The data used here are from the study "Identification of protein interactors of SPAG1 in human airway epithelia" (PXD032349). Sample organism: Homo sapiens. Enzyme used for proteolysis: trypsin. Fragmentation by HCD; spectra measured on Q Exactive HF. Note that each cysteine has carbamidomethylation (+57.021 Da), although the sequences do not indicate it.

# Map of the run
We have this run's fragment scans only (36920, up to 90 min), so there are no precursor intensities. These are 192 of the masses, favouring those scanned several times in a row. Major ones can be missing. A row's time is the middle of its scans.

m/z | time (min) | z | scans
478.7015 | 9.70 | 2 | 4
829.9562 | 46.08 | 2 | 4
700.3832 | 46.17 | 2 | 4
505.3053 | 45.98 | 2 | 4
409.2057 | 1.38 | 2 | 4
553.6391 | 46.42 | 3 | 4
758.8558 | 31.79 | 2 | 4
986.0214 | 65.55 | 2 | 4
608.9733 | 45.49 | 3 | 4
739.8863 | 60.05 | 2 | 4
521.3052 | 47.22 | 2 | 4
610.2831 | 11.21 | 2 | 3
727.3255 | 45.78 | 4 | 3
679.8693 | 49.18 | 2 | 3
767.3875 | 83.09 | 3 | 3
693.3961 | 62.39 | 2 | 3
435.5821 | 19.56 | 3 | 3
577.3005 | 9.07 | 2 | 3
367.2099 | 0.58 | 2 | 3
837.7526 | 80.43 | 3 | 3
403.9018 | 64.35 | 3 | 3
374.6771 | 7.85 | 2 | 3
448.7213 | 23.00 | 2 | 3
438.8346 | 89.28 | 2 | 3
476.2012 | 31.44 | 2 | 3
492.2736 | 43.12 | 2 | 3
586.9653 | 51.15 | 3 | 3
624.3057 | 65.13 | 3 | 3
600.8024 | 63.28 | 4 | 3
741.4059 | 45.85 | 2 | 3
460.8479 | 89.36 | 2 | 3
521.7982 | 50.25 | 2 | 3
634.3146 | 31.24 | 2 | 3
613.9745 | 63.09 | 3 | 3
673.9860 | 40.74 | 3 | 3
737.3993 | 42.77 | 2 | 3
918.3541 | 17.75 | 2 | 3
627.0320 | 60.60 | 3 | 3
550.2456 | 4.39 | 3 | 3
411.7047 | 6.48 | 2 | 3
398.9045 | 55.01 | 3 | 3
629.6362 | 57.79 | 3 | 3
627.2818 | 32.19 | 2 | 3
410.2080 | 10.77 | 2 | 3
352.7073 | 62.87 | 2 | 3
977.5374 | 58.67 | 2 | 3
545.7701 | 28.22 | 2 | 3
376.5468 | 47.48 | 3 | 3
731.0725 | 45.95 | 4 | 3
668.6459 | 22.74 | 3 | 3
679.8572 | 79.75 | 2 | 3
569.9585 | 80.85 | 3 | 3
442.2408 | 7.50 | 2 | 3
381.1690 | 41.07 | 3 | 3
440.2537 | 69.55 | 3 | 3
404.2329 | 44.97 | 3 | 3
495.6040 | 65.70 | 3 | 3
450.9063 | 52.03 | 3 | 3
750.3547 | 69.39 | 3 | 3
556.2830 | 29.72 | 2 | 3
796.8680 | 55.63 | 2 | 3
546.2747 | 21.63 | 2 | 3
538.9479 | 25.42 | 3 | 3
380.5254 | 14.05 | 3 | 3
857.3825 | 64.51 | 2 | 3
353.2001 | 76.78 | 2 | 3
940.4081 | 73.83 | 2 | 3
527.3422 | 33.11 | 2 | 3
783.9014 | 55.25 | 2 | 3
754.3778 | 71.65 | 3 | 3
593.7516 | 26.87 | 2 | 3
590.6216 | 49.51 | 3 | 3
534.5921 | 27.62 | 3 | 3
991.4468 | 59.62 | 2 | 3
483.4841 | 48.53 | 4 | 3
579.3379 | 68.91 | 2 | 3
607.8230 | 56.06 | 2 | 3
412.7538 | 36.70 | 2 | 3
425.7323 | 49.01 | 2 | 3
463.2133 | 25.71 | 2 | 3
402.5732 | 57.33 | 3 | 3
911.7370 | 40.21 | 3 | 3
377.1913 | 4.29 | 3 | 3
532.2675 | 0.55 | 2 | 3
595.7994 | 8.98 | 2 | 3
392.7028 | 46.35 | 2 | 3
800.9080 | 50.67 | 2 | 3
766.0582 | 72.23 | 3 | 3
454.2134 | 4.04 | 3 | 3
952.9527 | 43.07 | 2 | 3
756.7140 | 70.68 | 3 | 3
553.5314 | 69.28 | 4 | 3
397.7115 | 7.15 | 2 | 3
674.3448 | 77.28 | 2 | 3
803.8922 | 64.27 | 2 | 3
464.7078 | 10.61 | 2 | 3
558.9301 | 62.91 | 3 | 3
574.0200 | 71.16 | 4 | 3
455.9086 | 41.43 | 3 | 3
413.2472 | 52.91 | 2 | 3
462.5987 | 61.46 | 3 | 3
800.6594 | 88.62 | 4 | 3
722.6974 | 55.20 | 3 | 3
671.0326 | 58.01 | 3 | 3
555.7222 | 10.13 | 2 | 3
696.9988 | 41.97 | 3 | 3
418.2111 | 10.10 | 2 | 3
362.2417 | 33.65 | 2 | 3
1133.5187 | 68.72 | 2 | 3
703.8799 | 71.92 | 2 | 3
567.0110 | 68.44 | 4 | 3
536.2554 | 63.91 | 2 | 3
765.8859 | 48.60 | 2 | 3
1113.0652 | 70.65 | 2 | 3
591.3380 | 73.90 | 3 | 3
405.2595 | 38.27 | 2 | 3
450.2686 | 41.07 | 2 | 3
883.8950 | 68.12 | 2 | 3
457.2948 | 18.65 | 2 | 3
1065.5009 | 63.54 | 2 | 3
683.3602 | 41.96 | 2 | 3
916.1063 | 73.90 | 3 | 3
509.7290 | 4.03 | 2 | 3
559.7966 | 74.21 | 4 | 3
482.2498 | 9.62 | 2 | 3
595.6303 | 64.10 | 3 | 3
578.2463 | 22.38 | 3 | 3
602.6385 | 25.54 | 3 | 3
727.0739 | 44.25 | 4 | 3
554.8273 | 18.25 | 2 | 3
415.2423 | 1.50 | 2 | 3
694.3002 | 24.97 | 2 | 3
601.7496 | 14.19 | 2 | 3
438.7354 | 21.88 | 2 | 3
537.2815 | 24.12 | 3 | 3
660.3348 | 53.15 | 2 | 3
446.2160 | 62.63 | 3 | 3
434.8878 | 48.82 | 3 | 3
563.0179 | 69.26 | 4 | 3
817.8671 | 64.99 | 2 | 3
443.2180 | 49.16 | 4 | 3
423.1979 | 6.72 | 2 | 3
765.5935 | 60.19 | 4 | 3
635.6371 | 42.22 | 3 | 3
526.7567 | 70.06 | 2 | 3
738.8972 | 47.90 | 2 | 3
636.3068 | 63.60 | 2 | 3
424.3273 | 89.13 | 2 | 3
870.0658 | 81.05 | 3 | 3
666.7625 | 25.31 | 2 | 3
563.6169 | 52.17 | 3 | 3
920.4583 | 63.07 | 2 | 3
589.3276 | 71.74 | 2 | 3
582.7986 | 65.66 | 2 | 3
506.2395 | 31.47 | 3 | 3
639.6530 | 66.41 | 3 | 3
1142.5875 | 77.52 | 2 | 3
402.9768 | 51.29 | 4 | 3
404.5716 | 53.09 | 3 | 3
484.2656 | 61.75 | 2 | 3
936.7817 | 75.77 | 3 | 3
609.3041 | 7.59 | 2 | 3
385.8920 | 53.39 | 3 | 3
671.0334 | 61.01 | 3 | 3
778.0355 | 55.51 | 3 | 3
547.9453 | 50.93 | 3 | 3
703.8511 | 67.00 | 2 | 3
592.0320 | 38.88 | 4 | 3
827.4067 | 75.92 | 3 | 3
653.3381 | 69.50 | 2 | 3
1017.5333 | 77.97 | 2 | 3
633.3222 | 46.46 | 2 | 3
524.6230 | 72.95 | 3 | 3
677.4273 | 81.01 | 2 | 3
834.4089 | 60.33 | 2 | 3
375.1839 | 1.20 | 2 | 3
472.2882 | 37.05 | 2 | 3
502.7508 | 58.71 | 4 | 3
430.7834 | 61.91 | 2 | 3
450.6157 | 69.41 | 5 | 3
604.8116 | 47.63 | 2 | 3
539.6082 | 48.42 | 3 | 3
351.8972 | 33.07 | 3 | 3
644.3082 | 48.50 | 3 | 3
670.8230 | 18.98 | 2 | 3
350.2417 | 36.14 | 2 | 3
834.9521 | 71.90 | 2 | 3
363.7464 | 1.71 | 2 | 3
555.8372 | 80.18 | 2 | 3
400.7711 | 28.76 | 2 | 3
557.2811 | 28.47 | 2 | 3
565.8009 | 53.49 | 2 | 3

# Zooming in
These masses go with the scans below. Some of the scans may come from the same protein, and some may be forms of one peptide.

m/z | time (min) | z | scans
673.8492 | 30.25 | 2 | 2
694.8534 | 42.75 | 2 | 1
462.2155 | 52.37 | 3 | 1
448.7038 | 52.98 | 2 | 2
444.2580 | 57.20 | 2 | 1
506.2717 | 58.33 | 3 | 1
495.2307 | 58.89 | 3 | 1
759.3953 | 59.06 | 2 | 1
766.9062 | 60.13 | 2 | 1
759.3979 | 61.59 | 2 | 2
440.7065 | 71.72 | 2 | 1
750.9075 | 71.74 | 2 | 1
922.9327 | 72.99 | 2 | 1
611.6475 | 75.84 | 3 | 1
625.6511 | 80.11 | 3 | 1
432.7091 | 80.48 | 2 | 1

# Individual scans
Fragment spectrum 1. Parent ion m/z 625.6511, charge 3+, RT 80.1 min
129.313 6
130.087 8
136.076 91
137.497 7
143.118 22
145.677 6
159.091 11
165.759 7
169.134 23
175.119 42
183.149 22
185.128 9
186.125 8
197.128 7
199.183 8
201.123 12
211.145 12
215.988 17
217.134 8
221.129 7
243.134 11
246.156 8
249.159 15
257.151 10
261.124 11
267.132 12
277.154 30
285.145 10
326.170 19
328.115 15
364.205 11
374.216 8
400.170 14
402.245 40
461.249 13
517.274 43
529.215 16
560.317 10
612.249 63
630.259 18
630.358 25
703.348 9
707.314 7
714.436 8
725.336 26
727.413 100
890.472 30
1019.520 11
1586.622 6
Ions assigned: {"Y immonium": 136.076, "y1": 175.119, "int. PI-CO": 183.149, "int. PI": 211.145, "int. LE": 243.134, "a2": 257.151, "int. YP": 261.124, "b2-H2O": 267.132, "b2": 285.145, "int. PID": 326.170, "y6++": 364.205, "b3": 400.170, "y3": 402.245, "y4": 517.274, "b4": 529.215, "b5-H2O": 612.249, "b5": 630.259, "y5": 630.358, "b6-H2O": 725.336, "y6": 727.413, "y7": 890.472, "y8": 1019.520}
Ranked matches:
#1 [+42.0106]-LEDETILEYPIDVQR (prob. 0.90)
Protein: Unconventional myosin-Vb (MYO5B, Q9ULV0)

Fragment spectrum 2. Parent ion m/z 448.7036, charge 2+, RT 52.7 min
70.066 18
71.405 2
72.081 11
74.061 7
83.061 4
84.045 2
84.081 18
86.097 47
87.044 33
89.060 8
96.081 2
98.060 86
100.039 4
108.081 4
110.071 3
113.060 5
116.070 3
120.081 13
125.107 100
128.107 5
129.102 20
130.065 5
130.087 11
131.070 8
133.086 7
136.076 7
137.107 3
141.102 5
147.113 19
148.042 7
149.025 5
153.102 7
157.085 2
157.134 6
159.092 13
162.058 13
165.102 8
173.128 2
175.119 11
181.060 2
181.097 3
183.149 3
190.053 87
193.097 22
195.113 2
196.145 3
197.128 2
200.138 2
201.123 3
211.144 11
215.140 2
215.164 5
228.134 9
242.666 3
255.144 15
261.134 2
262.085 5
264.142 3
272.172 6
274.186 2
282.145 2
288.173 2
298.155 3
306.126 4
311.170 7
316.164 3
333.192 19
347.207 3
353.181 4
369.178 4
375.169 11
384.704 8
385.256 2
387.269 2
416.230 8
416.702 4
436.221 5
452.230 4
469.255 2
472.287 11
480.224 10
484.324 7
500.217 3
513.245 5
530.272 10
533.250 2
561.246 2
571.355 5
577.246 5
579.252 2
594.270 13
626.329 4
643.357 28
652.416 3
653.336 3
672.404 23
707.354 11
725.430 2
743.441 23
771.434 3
Ions assigned: {"V immonium": 72.081, "K-NH3 immonium": 84.081, "y1-H2O": 129.102, "y1-NH3": 130.087, "y1": 147.113, "W immonium": 159.092, "a1": 162.058, "b1": 190.053, "b3-CH4SO": 282.145, "y2-NH3": 316.164, "y2": 333.192, "b4-CH4SO": 353.181, "y3-CH4SO": 416.230, "precursor-CH4SO++": 416.702, "y3": 480.224, "b5-CH4SO": 500.217, "y6-CH4SO": 643.357, "y6": 707.354}
Ranked matches:
#1 [+42.0106]-M[+15.9949]VGAM[+15.9949]WK (prob. 0.95)
Protein: Probable serine carboxypeptidase CPVL (CPVL, Q9H3G5)

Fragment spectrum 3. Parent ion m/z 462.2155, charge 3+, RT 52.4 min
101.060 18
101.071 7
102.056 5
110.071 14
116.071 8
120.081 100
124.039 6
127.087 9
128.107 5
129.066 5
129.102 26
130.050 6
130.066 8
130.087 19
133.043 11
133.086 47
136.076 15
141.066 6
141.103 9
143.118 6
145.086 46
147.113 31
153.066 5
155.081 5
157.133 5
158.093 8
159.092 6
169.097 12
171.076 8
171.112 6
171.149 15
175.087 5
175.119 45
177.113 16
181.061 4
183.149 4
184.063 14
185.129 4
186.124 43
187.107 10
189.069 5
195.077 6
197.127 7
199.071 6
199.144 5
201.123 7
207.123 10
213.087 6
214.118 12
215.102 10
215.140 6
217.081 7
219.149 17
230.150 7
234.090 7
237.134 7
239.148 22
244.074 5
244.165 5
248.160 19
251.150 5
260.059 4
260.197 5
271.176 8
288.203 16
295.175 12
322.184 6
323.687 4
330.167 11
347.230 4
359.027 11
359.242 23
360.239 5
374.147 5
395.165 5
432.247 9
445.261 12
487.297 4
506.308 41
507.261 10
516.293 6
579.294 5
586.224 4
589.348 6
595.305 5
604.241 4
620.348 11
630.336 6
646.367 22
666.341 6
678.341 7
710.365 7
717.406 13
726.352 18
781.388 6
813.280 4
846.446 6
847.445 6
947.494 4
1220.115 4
Ions assigned: {"E immonium": 102.056, "F immonium": 120.081, "C(cam) immonium": 133.043, "y1-NH3": 158.093, "y1": 175.119, "a2": 186.124, "b2": 214.118, "y2-NH3": 271.176, "y2": 288.203, "y3": 359.242, "b3": 374.147, "y4": 506.308, "b5-H2O": 586.224, "y5-CH4SO": 589.348, "b5": 604.241, "y6-CH4SO": 646.367, "y6": 710.365, "y7-CH4SO": 717.406, "y7": 781.388, "y8-CH4SO": 846.446, "y8-CH4SO M+1": 847.445, "y9-CH4SO": 947.494}
Ranked matches:
#1 NVCTEAGM[+15.9949]FAIR (prob. 0.99)
Protein: 26S proteasome regulatory subunit 10B (PSMC6, P62333)

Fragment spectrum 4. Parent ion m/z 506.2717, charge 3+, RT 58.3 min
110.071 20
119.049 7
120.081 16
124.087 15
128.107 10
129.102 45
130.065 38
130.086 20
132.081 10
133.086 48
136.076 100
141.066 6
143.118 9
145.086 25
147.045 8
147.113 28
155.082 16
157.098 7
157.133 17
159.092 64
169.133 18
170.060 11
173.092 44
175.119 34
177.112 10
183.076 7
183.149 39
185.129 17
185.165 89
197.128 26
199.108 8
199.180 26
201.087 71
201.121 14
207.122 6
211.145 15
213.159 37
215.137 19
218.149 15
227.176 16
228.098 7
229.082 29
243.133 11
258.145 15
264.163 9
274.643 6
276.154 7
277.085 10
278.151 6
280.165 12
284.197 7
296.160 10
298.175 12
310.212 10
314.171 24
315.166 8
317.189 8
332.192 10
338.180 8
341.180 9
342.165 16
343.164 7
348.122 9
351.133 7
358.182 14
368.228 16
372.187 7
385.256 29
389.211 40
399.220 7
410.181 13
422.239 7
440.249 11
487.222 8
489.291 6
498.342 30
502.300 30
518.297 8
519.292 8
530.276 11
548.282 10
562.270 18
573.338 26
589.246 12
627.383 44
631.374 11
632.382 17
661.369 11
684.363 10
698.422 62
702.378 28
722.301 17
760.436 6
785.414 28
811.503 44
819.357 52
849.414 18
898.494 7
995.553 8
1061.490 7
Ions assigned: {"y1-H2O": 129.102, "y1-NH3": 130.086, "y1": 147.113, "a2": 185.165, "y2-NH3": 201.121, "b2": 213.159, "y2": 218.149, "int. SPI-H2O": 280.165, "b3": 284.197, "int. EAI-H2O": 296.160, "int. SPI": 298.175, "int. EAI": 314.171, "y3-NH3": 315.166, "y3": 332.192, "int. ASSP": 343.164, "int. M[+15.9949]EA": 348.122, "int. PIM[+15.9949]": 358.182, "y4-NH3": 372.187, "y4": 389.211, "b5-H2O": 440.249, "int. PIM[+15.9949]E": 487.222, "y5": 502.300, "y10++": 530.276, "y6": 573.338, "y7-H2O": 684.363, "y7": 702.378, "y8-CH4SO": 785.414, "y8": 849.414, "y9-CH4SO": 898.494, "y10-CH4SO": 995.553}
Ranked matches:
#1 VLASSPIM[+15.9949]EAIGNAK (prob. 0.99)
Protein: Unconventional myosin-Vb (MYO5B, Q9ULV0)

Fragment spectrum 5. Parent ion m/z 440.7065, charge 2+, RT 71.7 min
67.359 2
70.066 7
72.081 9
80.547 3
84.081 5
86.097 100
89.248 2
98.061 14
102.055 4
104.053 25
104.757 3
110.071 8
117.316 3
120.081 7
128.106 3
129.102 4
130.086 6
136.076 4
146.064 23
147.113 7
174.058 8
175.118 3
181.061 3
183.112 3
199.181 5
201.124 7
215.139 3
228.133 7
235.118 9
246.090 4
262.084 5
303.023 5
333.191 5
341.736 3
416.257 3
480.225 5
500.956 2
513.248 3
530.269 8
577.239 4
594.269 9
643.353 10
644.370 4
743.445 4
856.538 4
Against scan 2, this peptide measures about 15.99 Da lighter. The peaks in common include that scan's y1, y2 and y3. Moved by the same mass: that scan's b1 to 174.058.
Ions assigned: {"V immonium": 72.081, "K-NH3 immonium": 84.081, "M immonium": 104.053, "y1-H2O": 129.102, "y1-NH3": 130.086, "a1": 146.064, "y1": 147.113, "b1": 174.058, "int. VGA": 228.133, "y2": 333.191, "y3": 480.225, "y6-CH4SO": 643.353}
Ranked matches:
#1 [+42.0106]-MVGAM[+15.9949]WK (prob. 0.95)
Protein: Probable serine carboxypeptidase CPVL (CPVL, Q9H3G5)

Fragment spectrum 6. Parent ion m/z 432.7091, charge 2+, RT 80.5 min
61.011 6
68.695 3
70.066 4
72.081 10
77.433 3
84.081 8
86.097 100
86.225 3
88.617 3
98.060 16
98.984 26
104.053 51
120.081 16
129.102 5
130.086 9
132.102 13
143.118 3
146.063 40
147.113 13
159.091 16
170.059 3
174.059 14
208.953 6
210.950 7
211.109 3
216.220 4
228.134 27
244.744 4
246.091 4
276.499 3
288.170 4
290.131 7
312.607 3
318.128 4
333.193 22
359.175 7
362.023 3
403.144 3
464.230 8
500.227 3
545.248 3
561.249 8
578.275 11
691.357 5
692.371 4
Against scan 5, this peptide measures about 15.99 Da lighter. The peaks in common include that scan's b1, y1 and y2. Moved by the same mass: scan 5's y3 to 464.230.
Ions assigned: {"V immonium": 72.081, "K-NH3 immonium": 84.081, "M immonium": 104.053, "y1-H2O": 129.102, "y1-NH3": 130.086, "a1": 146.063, "y1": 147.113, "W immonium": 159.091, "b1": 174.059, "int. VGA": 228.134, "y2": 333.193, "int. VGAM": 359.175, "y3": 464.230, "y6": 691.357}
Ranked matches:
#1 [+42.0106]-MVGAMWK (prob. 0.95)
Protein: Probable serine carboxypeptidase CPVL (CPVL, Q9H3G5)

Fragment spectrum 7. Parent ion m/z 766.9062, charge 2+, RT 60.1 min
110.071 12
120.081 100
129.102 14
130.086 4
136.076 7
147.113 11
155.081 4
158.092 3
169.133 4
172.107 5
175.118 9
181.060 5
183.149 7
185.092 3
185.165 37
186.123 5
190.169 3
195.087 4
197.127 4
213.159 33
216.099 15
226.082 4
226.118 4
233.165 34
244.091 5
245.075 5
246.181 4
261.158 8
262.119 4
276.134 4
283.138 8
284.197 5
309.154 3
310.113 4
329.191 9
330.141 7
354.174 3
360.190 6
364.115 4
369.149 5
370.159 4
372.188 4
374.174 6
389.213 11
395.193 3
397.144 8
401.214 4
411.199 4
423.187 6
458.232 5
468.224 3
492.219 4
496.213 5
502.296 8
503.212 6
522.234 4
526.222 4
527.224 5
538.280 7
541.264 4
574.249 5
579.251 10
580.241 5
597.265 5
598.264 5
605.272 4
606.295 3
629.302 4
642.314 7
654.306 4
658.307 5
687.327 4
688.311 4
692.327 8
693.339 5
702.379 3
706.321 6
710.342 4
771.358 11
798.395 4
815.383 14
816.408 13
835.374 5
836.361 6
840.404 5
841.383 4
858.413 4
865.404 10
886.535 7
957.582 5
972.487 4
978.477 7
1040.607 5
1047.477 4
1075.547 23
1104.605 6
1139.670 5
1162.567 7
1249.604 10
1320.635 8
Relative to scan 4, the neutral mass is about 16.00 Da heavier. The peaks in common include scan 4's b2, b3, y1, y4, y5 and y7. Shifted by that mass, divided by the ion's charge: that scan's y8 to 865.404, y10++ to 538.280.
Ions assigned: {"y1-H2O": 129.102, "y1-NH3": 130.086, "y1": 147.113, "a2": 185.165, "b2": 213.159, "b3": 284.197, "int. M[+31.9898]EA": 364.115, "y4-NH3": 372.188, "int. PIM[+31.9898]": 374.174, "y4": 389.213, "y5": 502.296, "int. PIM[+31.9898]E": 503.212, "y10++": 538.280, "int. PIM[+31.9898]EA": 574.249, "y7": 702.379, "y8": 865.404, "y9": 978.477, "y10": 1075.547, "y11": 1162.567, "y12": 1249.604, "y13": 1320.635}
Ranked matches:
#1 VLASSPIM[+31.9898]EAIGNAK (prob. 0.90)
Protein: Unconventional myosin-Vb (MYO5B, Q9ULV0)

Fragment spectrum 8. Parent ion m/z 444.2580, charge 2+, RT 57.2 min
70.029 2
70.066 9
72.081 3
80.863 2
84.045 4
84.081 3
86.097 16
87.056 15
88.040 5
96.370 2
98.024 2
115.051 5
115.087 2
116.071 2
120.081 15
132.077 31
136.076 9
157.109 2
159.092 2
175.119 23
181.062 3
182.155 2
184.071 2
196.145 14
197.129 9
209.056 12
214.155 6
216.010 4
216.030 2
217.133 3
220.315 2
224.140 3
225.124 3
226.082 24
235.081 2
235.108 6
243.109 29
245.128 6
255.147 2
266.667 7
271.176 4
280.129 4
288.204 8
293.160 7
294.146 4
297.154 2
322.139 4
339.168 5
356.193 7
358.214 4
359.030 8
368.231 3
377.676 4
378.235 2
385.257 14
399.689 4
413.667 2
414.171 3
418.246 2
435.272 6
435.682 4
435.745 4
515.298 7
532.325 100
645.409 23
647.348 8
Ions assigned: {"P immonium": 70.066, "Q-NH3 immonium": 84.045, "L/I immonium": 86.097, "a1": 87.056, "F immonium": 120.081, "y1-H2O": 157.109, "y1": 175.119, "int. PF-CO": 217.133, "b2-NH3": 226.082, "b2": 243.109, "int. PF": 245.128, "y4++": 266.667, "y2-NH3": 271.176, "y2": 288.204, "b3-NH3": 339.168, "b3": 356.193, "int. LPF": 358.214, "y3-NH3": 418.246, "y3": 435.272, "precursor-NH3++": 435.745, "y4-NH3": 515.298, "y4": 532.325, "y5": 645.409}
Ranked matches:
#1 NQLPFLR (prob. 0.99)
Protein: Unconventional myosin-Vb (MYO5B, Q9ULV0)

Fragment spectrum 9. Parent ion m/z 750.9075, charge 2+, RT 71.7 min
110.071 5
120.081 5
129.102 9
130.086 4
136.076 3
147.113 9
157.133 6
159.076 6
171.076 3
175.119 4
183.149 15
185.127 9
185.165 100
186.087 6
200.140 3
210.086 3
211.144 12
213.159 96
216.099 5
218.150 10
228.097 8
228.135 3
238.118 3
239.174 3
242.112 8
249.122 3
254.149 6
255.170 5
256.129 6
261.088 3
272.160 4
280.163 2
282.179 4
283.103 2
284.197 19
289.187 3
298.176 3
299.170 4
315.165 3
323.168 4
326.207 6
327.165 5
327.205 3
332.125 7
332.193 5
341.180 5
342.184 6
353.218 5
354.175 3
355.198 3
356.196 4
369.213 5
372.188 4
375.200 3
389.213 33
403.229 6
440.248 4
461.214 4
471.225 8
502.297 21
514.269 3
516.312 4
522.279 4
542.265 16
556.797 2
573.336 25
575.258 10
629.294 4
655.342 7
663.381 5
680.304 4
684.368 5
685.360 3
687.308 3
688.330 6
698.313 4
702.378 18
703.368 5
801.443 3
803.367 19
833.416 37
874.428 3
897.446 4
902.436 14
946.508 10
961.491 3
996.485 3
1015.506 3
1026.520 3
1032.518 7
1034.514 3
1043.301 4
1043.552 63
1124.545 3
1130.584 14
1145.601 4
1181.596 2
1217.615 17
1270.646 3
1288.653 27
Against scan 4, the neutral mass is about 15.99 Da lighter. Shared peaks include scan 4's b3, y1, y2, y3, y4, y5, y6 and y7. Shifted by that mass, divided by the ion's charge: that scan's y8 to 833.416, y10++ to 522.279.
Ions assigned: {"y1-H2O": 129.102, "y1-NH3": 130.086, "y1": 147.113, "int. LA-CO": 157.133, "int. AS": 159.076, "int. PI-CO": 183.149, "int. LA": 185.127, "a2": 185.165, "int. NA": 186.087, "y2-H2O": 200.140, "int. PI": 211.144, "b2": 213.159, "y2": 218.150, "int. LAS-H2O": 254.149, "int. ME": 261.088, "int. LAS": 272.160, "int. SPI-H2O": 280.163, "b3": 284.197, "int. SPI": 298.176, "y3-NH3": 315.165, "int. MEA": 332.125, "y3": 332.193, "int. PIM": 342.184, "b4-H2O": 353.218, "y4-NH3": 372.188, "y4": 389.213, "b5-H2O": 440.248, "int. PIME": 471.225, "y5": 502.297, "y10++": 522.279, "int. PIMEA": 542.265, "y6": 573.336, "int. PIMEAI": 655.342, "y7-H2O": 684.368, "y7": 702.378, "y8": 833.416, "y9": 946.508, "y10-NH3": 1026.520, "y10": 1043.552, "y11": 1130.584, "y12": 1217.615, "y13-H2O": 1270.646, "y13": 1288.653}
Ranked matches:
#1 VLASSPIMEAIGNAK (prob. 0.99)
Protein: Unconventional myosin-Vb (MYO5B, Q9ULV0)

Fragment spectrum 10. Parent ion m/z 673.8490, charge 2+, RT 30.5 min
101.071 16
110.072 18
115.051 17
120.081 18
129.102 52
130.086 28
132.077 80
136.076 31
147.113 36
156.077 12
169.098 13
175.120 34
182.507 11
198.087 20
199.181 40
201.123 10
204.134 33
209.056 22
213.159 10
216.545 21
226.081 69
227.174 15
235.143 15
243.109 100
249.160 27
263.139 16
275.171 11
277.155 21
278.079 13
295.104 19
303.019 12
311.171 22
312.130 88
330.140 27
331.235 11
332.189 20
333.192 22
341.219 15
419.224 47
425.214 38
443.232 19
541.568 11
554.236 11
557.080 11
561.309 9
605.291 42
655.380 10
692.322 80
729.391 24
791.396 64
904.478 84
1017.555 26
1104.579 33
Ions assigned: {"Q immonium": 101.071, "y1-H2O": 129.102, "y1-NH3": 130.086, "y1": 147.113, "int. II-CO": 199.181, "int. SI": 201.123, "y2": 204.134, "int. IV": 213.159, "b2-NH3": 226.081, "int. II": 227.174, "b2": 243.109, "y3": 275.171, "b3-H2O": 312.130, "b3": 330.140, "y4": 332.189, "y5": 419.224, "b4-H2O": 425.214, "b4": 443.232, "y7": 605.291, "b6": 655.380, "y8": 692.322, "y9": 791.396, "y10": 904.478, "y11": 1017.555, "y12": 1104.579}
Ranked matches:
#1 NQSIIVSGESGAGK (prob. 0.99)
Protein: Unconventional myosin-Vb (MYO5B, Q9ULV0) (or a close relative)

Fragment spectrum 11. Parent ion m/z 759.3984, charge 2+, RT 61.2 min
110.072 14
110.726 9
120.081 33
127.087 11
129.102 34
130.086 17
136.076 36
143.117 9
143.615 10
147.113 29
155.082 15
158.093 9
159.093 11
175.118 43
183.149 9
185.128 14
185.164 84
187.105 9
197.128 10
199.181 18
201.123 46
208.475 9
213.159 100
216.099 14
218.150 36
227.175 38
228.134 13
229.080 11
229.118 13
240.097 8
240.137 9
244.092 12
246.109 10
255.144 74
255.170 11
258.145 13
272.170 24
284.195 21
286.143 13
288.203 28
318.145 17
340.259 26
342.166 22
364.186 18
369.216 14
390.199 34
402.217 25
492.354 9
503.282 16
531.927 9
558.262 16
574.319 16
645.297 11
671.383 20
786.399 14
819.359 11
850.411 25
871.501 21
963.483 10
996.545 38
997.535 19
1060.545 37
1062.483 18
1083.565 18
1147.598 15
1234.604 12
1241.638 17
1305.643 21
Against scan 4, this peptide measures about 0.99 Da heavier. Shared peaks include scan 4's b2, b3, y1 and y2. Shifted by that mass: scan 4's y4 to 390.199, y5 to 503.282, y6 to 574.319, y8 to 850.411.
Ions assigned: {"y1-H2O": 129.102, "y1-NH3": 130.086, "y1": 147.113, "a2": 185.164, "y2-NH3": 201.123, "b2": 213.159, "y2": 218.150, "int. GN[+0.9840]A": 244.092, "int. ASS": 246.109, "b3": 284.195, "y4": 390.199, "y5": 503.282, "int. PIM[+15.9949]EA": 558.262, "y6": 574.319, "y8-CH4SO": 786.399, "y8": 850.411, "y9": 963.483, "y10": 1060.545, "y11-CH4SO": 1083.565, "y12": 1234.604, "y13-CH4SO": 1241.638, "y13": 1305.643}
Ranked matches:
#1 VLASSPIM[+15.9949]EAIGN[+0.9840]AK (prob. 0.99)
Protein: Unconventional myosin-Vb (MYO5B, Q9ULV0)

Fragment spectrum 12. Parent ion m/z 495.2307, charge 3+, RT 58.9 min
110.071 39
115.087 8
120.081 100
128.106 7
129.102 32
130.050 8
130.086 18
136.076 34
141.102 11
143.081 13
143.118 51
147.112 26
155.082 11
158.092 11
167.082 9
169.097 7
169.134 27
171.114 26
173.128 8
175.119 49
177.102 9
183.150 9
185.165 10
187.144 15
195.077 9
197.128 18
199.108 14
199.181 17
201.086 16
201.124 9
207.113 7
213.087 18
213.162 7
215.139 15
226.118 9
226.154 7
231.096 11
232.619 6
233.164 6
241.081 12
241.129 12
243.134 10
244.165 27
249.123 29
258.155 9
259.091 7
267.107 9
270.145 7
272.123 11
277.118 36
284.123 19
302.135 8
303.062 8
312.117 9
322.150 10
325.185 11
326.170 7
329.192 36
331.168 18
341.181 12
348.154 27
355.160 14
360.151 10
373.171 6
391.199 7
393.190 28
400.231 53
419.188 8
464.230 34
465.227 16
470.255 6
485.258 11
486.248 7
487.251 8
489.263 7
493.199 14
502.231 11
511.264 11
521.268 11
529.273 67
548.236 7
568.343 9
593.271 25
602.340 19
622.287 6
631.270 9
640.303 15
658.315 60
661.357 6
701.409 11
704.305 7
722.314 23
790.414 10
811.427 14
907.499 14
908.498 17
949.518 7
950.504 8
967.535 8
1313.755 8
Ions assigned: {"F immonium": 120.081, "y1-NH3": 158.092, "y1": 175.119, "y4++": 232.619, "a2": 249.123, "y2-CH4SO": 258.155, "int. EAA": 272.123, "b2": 277.118, "int. AET-H2O": 284.123, "int. AET": 302.135, "y2": 322.150, "y3-CH4SO": 329.192, "b3": 348.154, "int. AAET": 373.171, "a4": 391.199, "y3": 393.190, "y4-CH4SO": 400.231, "b4": 419.188, "y4": 464.230, "y5-CH4SO": 529.273, "b5": 548.236, "y5": 593.271, "b6-H2O": 631.270, "y6-CH4SO": 658.315, "y6-H2O": 704.305, "y6": 722.314}
Ranked matches:
#1 FEAAETLEEAAM[+15.9949]R (prob. 0.99)
Protein: Kinesin light chain 1 (KLC1, Q07866)

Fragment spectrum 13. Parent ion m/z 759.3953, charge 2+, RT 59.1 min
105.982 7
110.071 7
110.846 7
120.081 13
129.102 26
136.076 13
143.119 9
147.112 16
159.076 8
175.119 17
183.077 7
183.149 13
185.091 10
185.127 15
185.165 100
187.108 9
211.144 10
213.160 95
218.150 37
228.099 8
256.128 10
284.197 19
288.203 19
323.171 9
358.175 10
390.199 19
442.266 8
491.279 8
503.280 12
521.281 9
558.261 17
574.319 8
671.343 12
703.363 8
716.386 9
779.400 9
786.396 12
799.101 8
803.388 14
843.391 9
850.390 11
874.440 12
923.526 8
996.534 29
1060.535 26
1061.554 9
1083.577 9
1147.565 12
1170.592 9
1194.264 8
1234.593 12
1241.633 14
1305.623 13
Same precursor as scan 11, but 2 min earlier. The peaks in common include that scan's y1, y2, y4, y5, y6, y10, y12 and y13.
Ions assigned: {"y1-H2O": 129.102, "y1": 147.112, "int. AS": 159.076, "int. PI-CO": 183.149, "int. SP": 185.091, "int. LA": 185.127, "a2": 185.165, "int. PI": 211.144, "b2": 213.160, "y2": 218.150, "b3": 284.197, "y4": 390.199, "y5": 503.280, "int. PIM[+15.9949]EA": 558.261, "y6": 574.319, "int. PIM[+15.9949]EAI": 671.343, "y7": 703.363, "y8-CH4SO": 786.396, "y8": 850.390, "y10-CH4SO": 996.534, "y10": 1060.535, "y11": 1147.565, "y12-CH4SO": 1170.592, "y12": 1234.593, "y13-CH4SO": 1241.633, "y13": 1305.623}
Ranked matches:
#1 VLASSPIM[+15.9949]EAIGN[+0.9840]AK (prob. 0.99)
Protein: Unconventional myosin-Vb (MYO5B, Q9ULV0)

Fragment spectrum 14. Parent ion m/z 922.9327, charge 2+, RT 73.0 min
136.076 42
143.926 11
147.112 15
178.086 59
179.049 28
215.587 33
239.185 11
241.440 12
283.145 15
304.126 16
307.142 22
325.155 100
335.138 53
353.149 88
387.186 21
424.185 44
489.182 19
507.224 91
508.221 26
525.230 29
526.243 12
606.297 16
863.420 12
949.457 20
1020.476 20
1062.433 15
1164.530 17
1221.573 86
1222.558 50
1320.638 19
Ions assigned: {"Y immonium": 136.076, "y1": 147.112, "a1": 178.086, "a2": 325.155, "b2-H2O": 335.138, "b2": 353.149, "y3-H2O": 387.186, "b3": 424.185, "b4-H2O": 507.224, "b4": 525.230, "b5-H2O": 606.297, "y8": 949.457, "y9": 1020.476, "y11": 1164.530, "y12": 1221.573, "y13": 1320.638}
Ranked matches:
#1 [+42.0106]-YFATVGGSASETNIEEK (prob. 0.85)
#2 another sequence or form (prob. 0.15)
Protein: Unconventional myosin-Vb (MYO5B, Q9ULV0)

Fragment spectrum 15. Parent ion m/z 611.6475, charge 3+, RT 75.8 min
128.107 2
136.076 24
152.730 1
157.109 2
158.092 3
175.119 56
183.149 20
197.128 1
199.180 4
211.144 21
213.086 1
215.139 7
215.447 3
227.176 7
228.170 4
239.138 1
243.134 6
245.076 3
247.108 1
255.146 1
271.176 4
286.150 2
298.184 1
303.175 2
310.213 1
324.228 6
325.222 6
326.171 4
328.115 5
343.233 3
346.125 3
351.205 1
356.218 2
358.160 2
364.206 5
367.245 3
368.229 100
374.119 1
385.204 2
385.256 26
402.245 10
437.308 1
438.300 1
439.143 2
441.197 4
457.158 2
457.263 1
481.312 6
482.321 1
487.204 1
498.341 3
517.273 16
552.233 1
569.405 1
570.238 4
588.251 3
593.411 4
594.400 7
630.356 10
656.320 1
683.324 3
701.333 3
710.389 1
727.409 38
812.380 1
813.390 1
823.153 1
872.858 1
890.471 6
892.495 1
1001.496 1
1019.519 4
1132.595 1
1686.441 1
Relative to scan 1, the neutral mass is about 42.01 Da lighter. Recurring here: scan 1's y1, y3, y4, y5, y6, y6++, y7 and y8. Shifted by that mass: scan 1's b2 to 243.134, b3 to 358.160, b4 to 487.204, b5 to 588.251.
Ions assigned: {"Y immonium": 136.076, "y1-H2O": 157.109, "y1-NH3": 158.092, "y1": 175.119, "int. PI-CO": 183.149, "int. IL-CO": 199.180, "int. PI": 211.144, "a2": 215.139, "int. IL": 227.176, "b2": 243.134, "int. ED": 245.076, "y2-NH3": 286.150, "y2": 303.175, "int. PID": 326.171, "int. DET-H2O": 328.115, "int. DET": 346.125, "int. ILE": 356.218, "b3": 358.160, "y6++": 364.206, "int. EDE": 374.119, "y3": 402.245, "int. ETIL": 457.263, "b4": 487.204, "y4": 517.273, "b5-H2O": 570.238, "b5": 588.251, "y5": 630.356, "b6-H2O": 683.324, "b6": 701.333, "y6-NH3": 710.389, "y6": 727.409, "y7": 890.471, "y8-H2O": 1001.496, "y8": 1019.519, "y9": 1132.595}
Ranked matches:
#1 LEDETILEYPIDVQR (prob. 0.99)
Protein: Unconventional myosin-Vb (MYO5B, Q9ULV0)

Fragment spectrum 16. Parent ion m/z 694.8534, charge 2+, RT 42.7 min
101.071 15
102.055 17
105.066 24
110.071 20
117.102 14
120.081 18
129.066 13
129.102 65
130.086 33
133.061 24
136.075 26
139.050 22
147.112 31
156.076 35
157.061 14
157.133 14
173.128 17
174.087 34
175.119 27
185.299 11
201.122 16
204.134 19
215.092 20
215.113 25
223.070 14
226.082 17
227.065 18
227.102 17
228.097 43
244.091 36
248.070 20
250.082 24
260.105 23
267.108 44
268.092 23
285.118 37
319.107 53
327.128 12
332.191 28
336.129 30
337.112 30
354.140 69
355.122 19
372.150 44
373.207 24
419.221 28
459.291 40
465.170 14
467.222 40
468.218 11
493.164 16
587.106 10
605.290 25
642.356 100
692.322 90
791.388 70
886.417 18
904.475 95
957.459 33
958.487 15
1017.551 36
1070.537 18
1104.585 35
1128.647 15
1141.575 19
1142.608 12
Against scan 10, the neutral mass is about 42.01 Da heavier. Shared peaks include that scan's y4, y5, y7, y8, y9, y10, y11 and y12. Shifted by that mass: scan 10's b2 to 285.118, b3 to 372.150.
Ions assigned: {"Q immonium": 101.071, "E immonium": 102.055, "a1": 129.066, "y1-H2O": 129.102, "y1-NH3": 130.086, "y1": 147.112, "b1": 157.061, "int. SI-CO": 173.128, "int. SI": 201.122, "y2": 204.134, "b2-H2O": 267.108, "b2-NH3": 268.092, "b2": 285.118, "y4": 332.191, "b3-H2O": 354.140, "b3-NH3": 355.122, "b3": 372.150, "y5": 419.221, "b4-H2O": 467.222, "y7": 605.290, "y8": 692.322, "y9": 791.388, "y10": 904.475, "y11": 1017.551, "y12": 1104.585}
Ranked matches:
#1 [+42.0106]-NQSIIVSGESGAGK (prob. 0.85)
#2 another sequence or form (prob. 0.15)
Protein: Unconventional myosin-Vb (MYO5B, Q9ULV0) (or a close relative)

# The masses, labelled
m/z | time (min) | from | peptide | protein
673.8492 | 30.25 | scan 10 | NQSIIVSGESGAGK | MYO5B (or a close relative)
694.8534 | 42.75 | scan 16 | [+42.0106]-NQSIIVSGESGAGK | MYO5B (or a close relative)
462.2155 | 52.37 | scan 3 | NVCTEAGM[+15.9949]FAIR | PSMC6
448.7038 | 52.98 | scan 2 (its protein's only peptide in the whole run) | [+42.0106]-M[+15.9949]VGAM[+15.9949]WK | CPVL (rests on one peptide)
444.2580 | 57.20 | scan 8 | NQLPFLR | MYO5B
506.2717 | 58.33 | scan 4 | VLASSPIM[+15.9949]EAIGNAK | MYO5B
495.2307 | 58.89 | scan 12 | FEAAETLEEAAM[+15.9949]R | KLC1
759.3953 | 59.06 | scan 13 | VLASSPIM[+15.9949]EAIGN[+0.9840]AK | MYO5B
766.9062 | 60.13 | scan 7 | VLASSPIM[+31.9898]EAIGNAK | MYO5B
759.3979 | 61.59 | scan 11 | VLASSPIM[+15.9949]EAIGN[+0.9840]AK | MYO5B
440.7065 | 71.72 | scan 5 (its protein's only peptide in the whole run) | [+42.0106]-MVGAM[+15.9949]WK | CPVL (rests on one peptide)
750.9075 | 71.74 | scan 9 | VLASSPIMEAIGNAK | MYO5B
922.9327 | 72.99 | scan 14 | [+42.0106]-YFATVGGSASETNIEEK | MYO5B
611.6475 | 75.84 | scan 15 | LEDETILEYPIDVQR | MYO5B
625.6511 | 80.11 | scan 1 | [+42.0106]-LEDETILEYPIDVQR | MYO5B
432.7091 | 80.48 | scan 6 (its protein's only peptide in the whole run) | [+42.0106]-MVGAMWK | CPVL (rests on one peptide)

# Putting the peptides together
- Scans 1, 4, 7, 8, 9, 10, 11, 13, 14, 15 and 16: 5 peptides of Unconventional myosin-Vb (MYO5B, Q9ULV0). These scans cover residues 42-63, 156-169 and 179-210 of its 1848 residues. 1 of the peptides could also come from a close relative.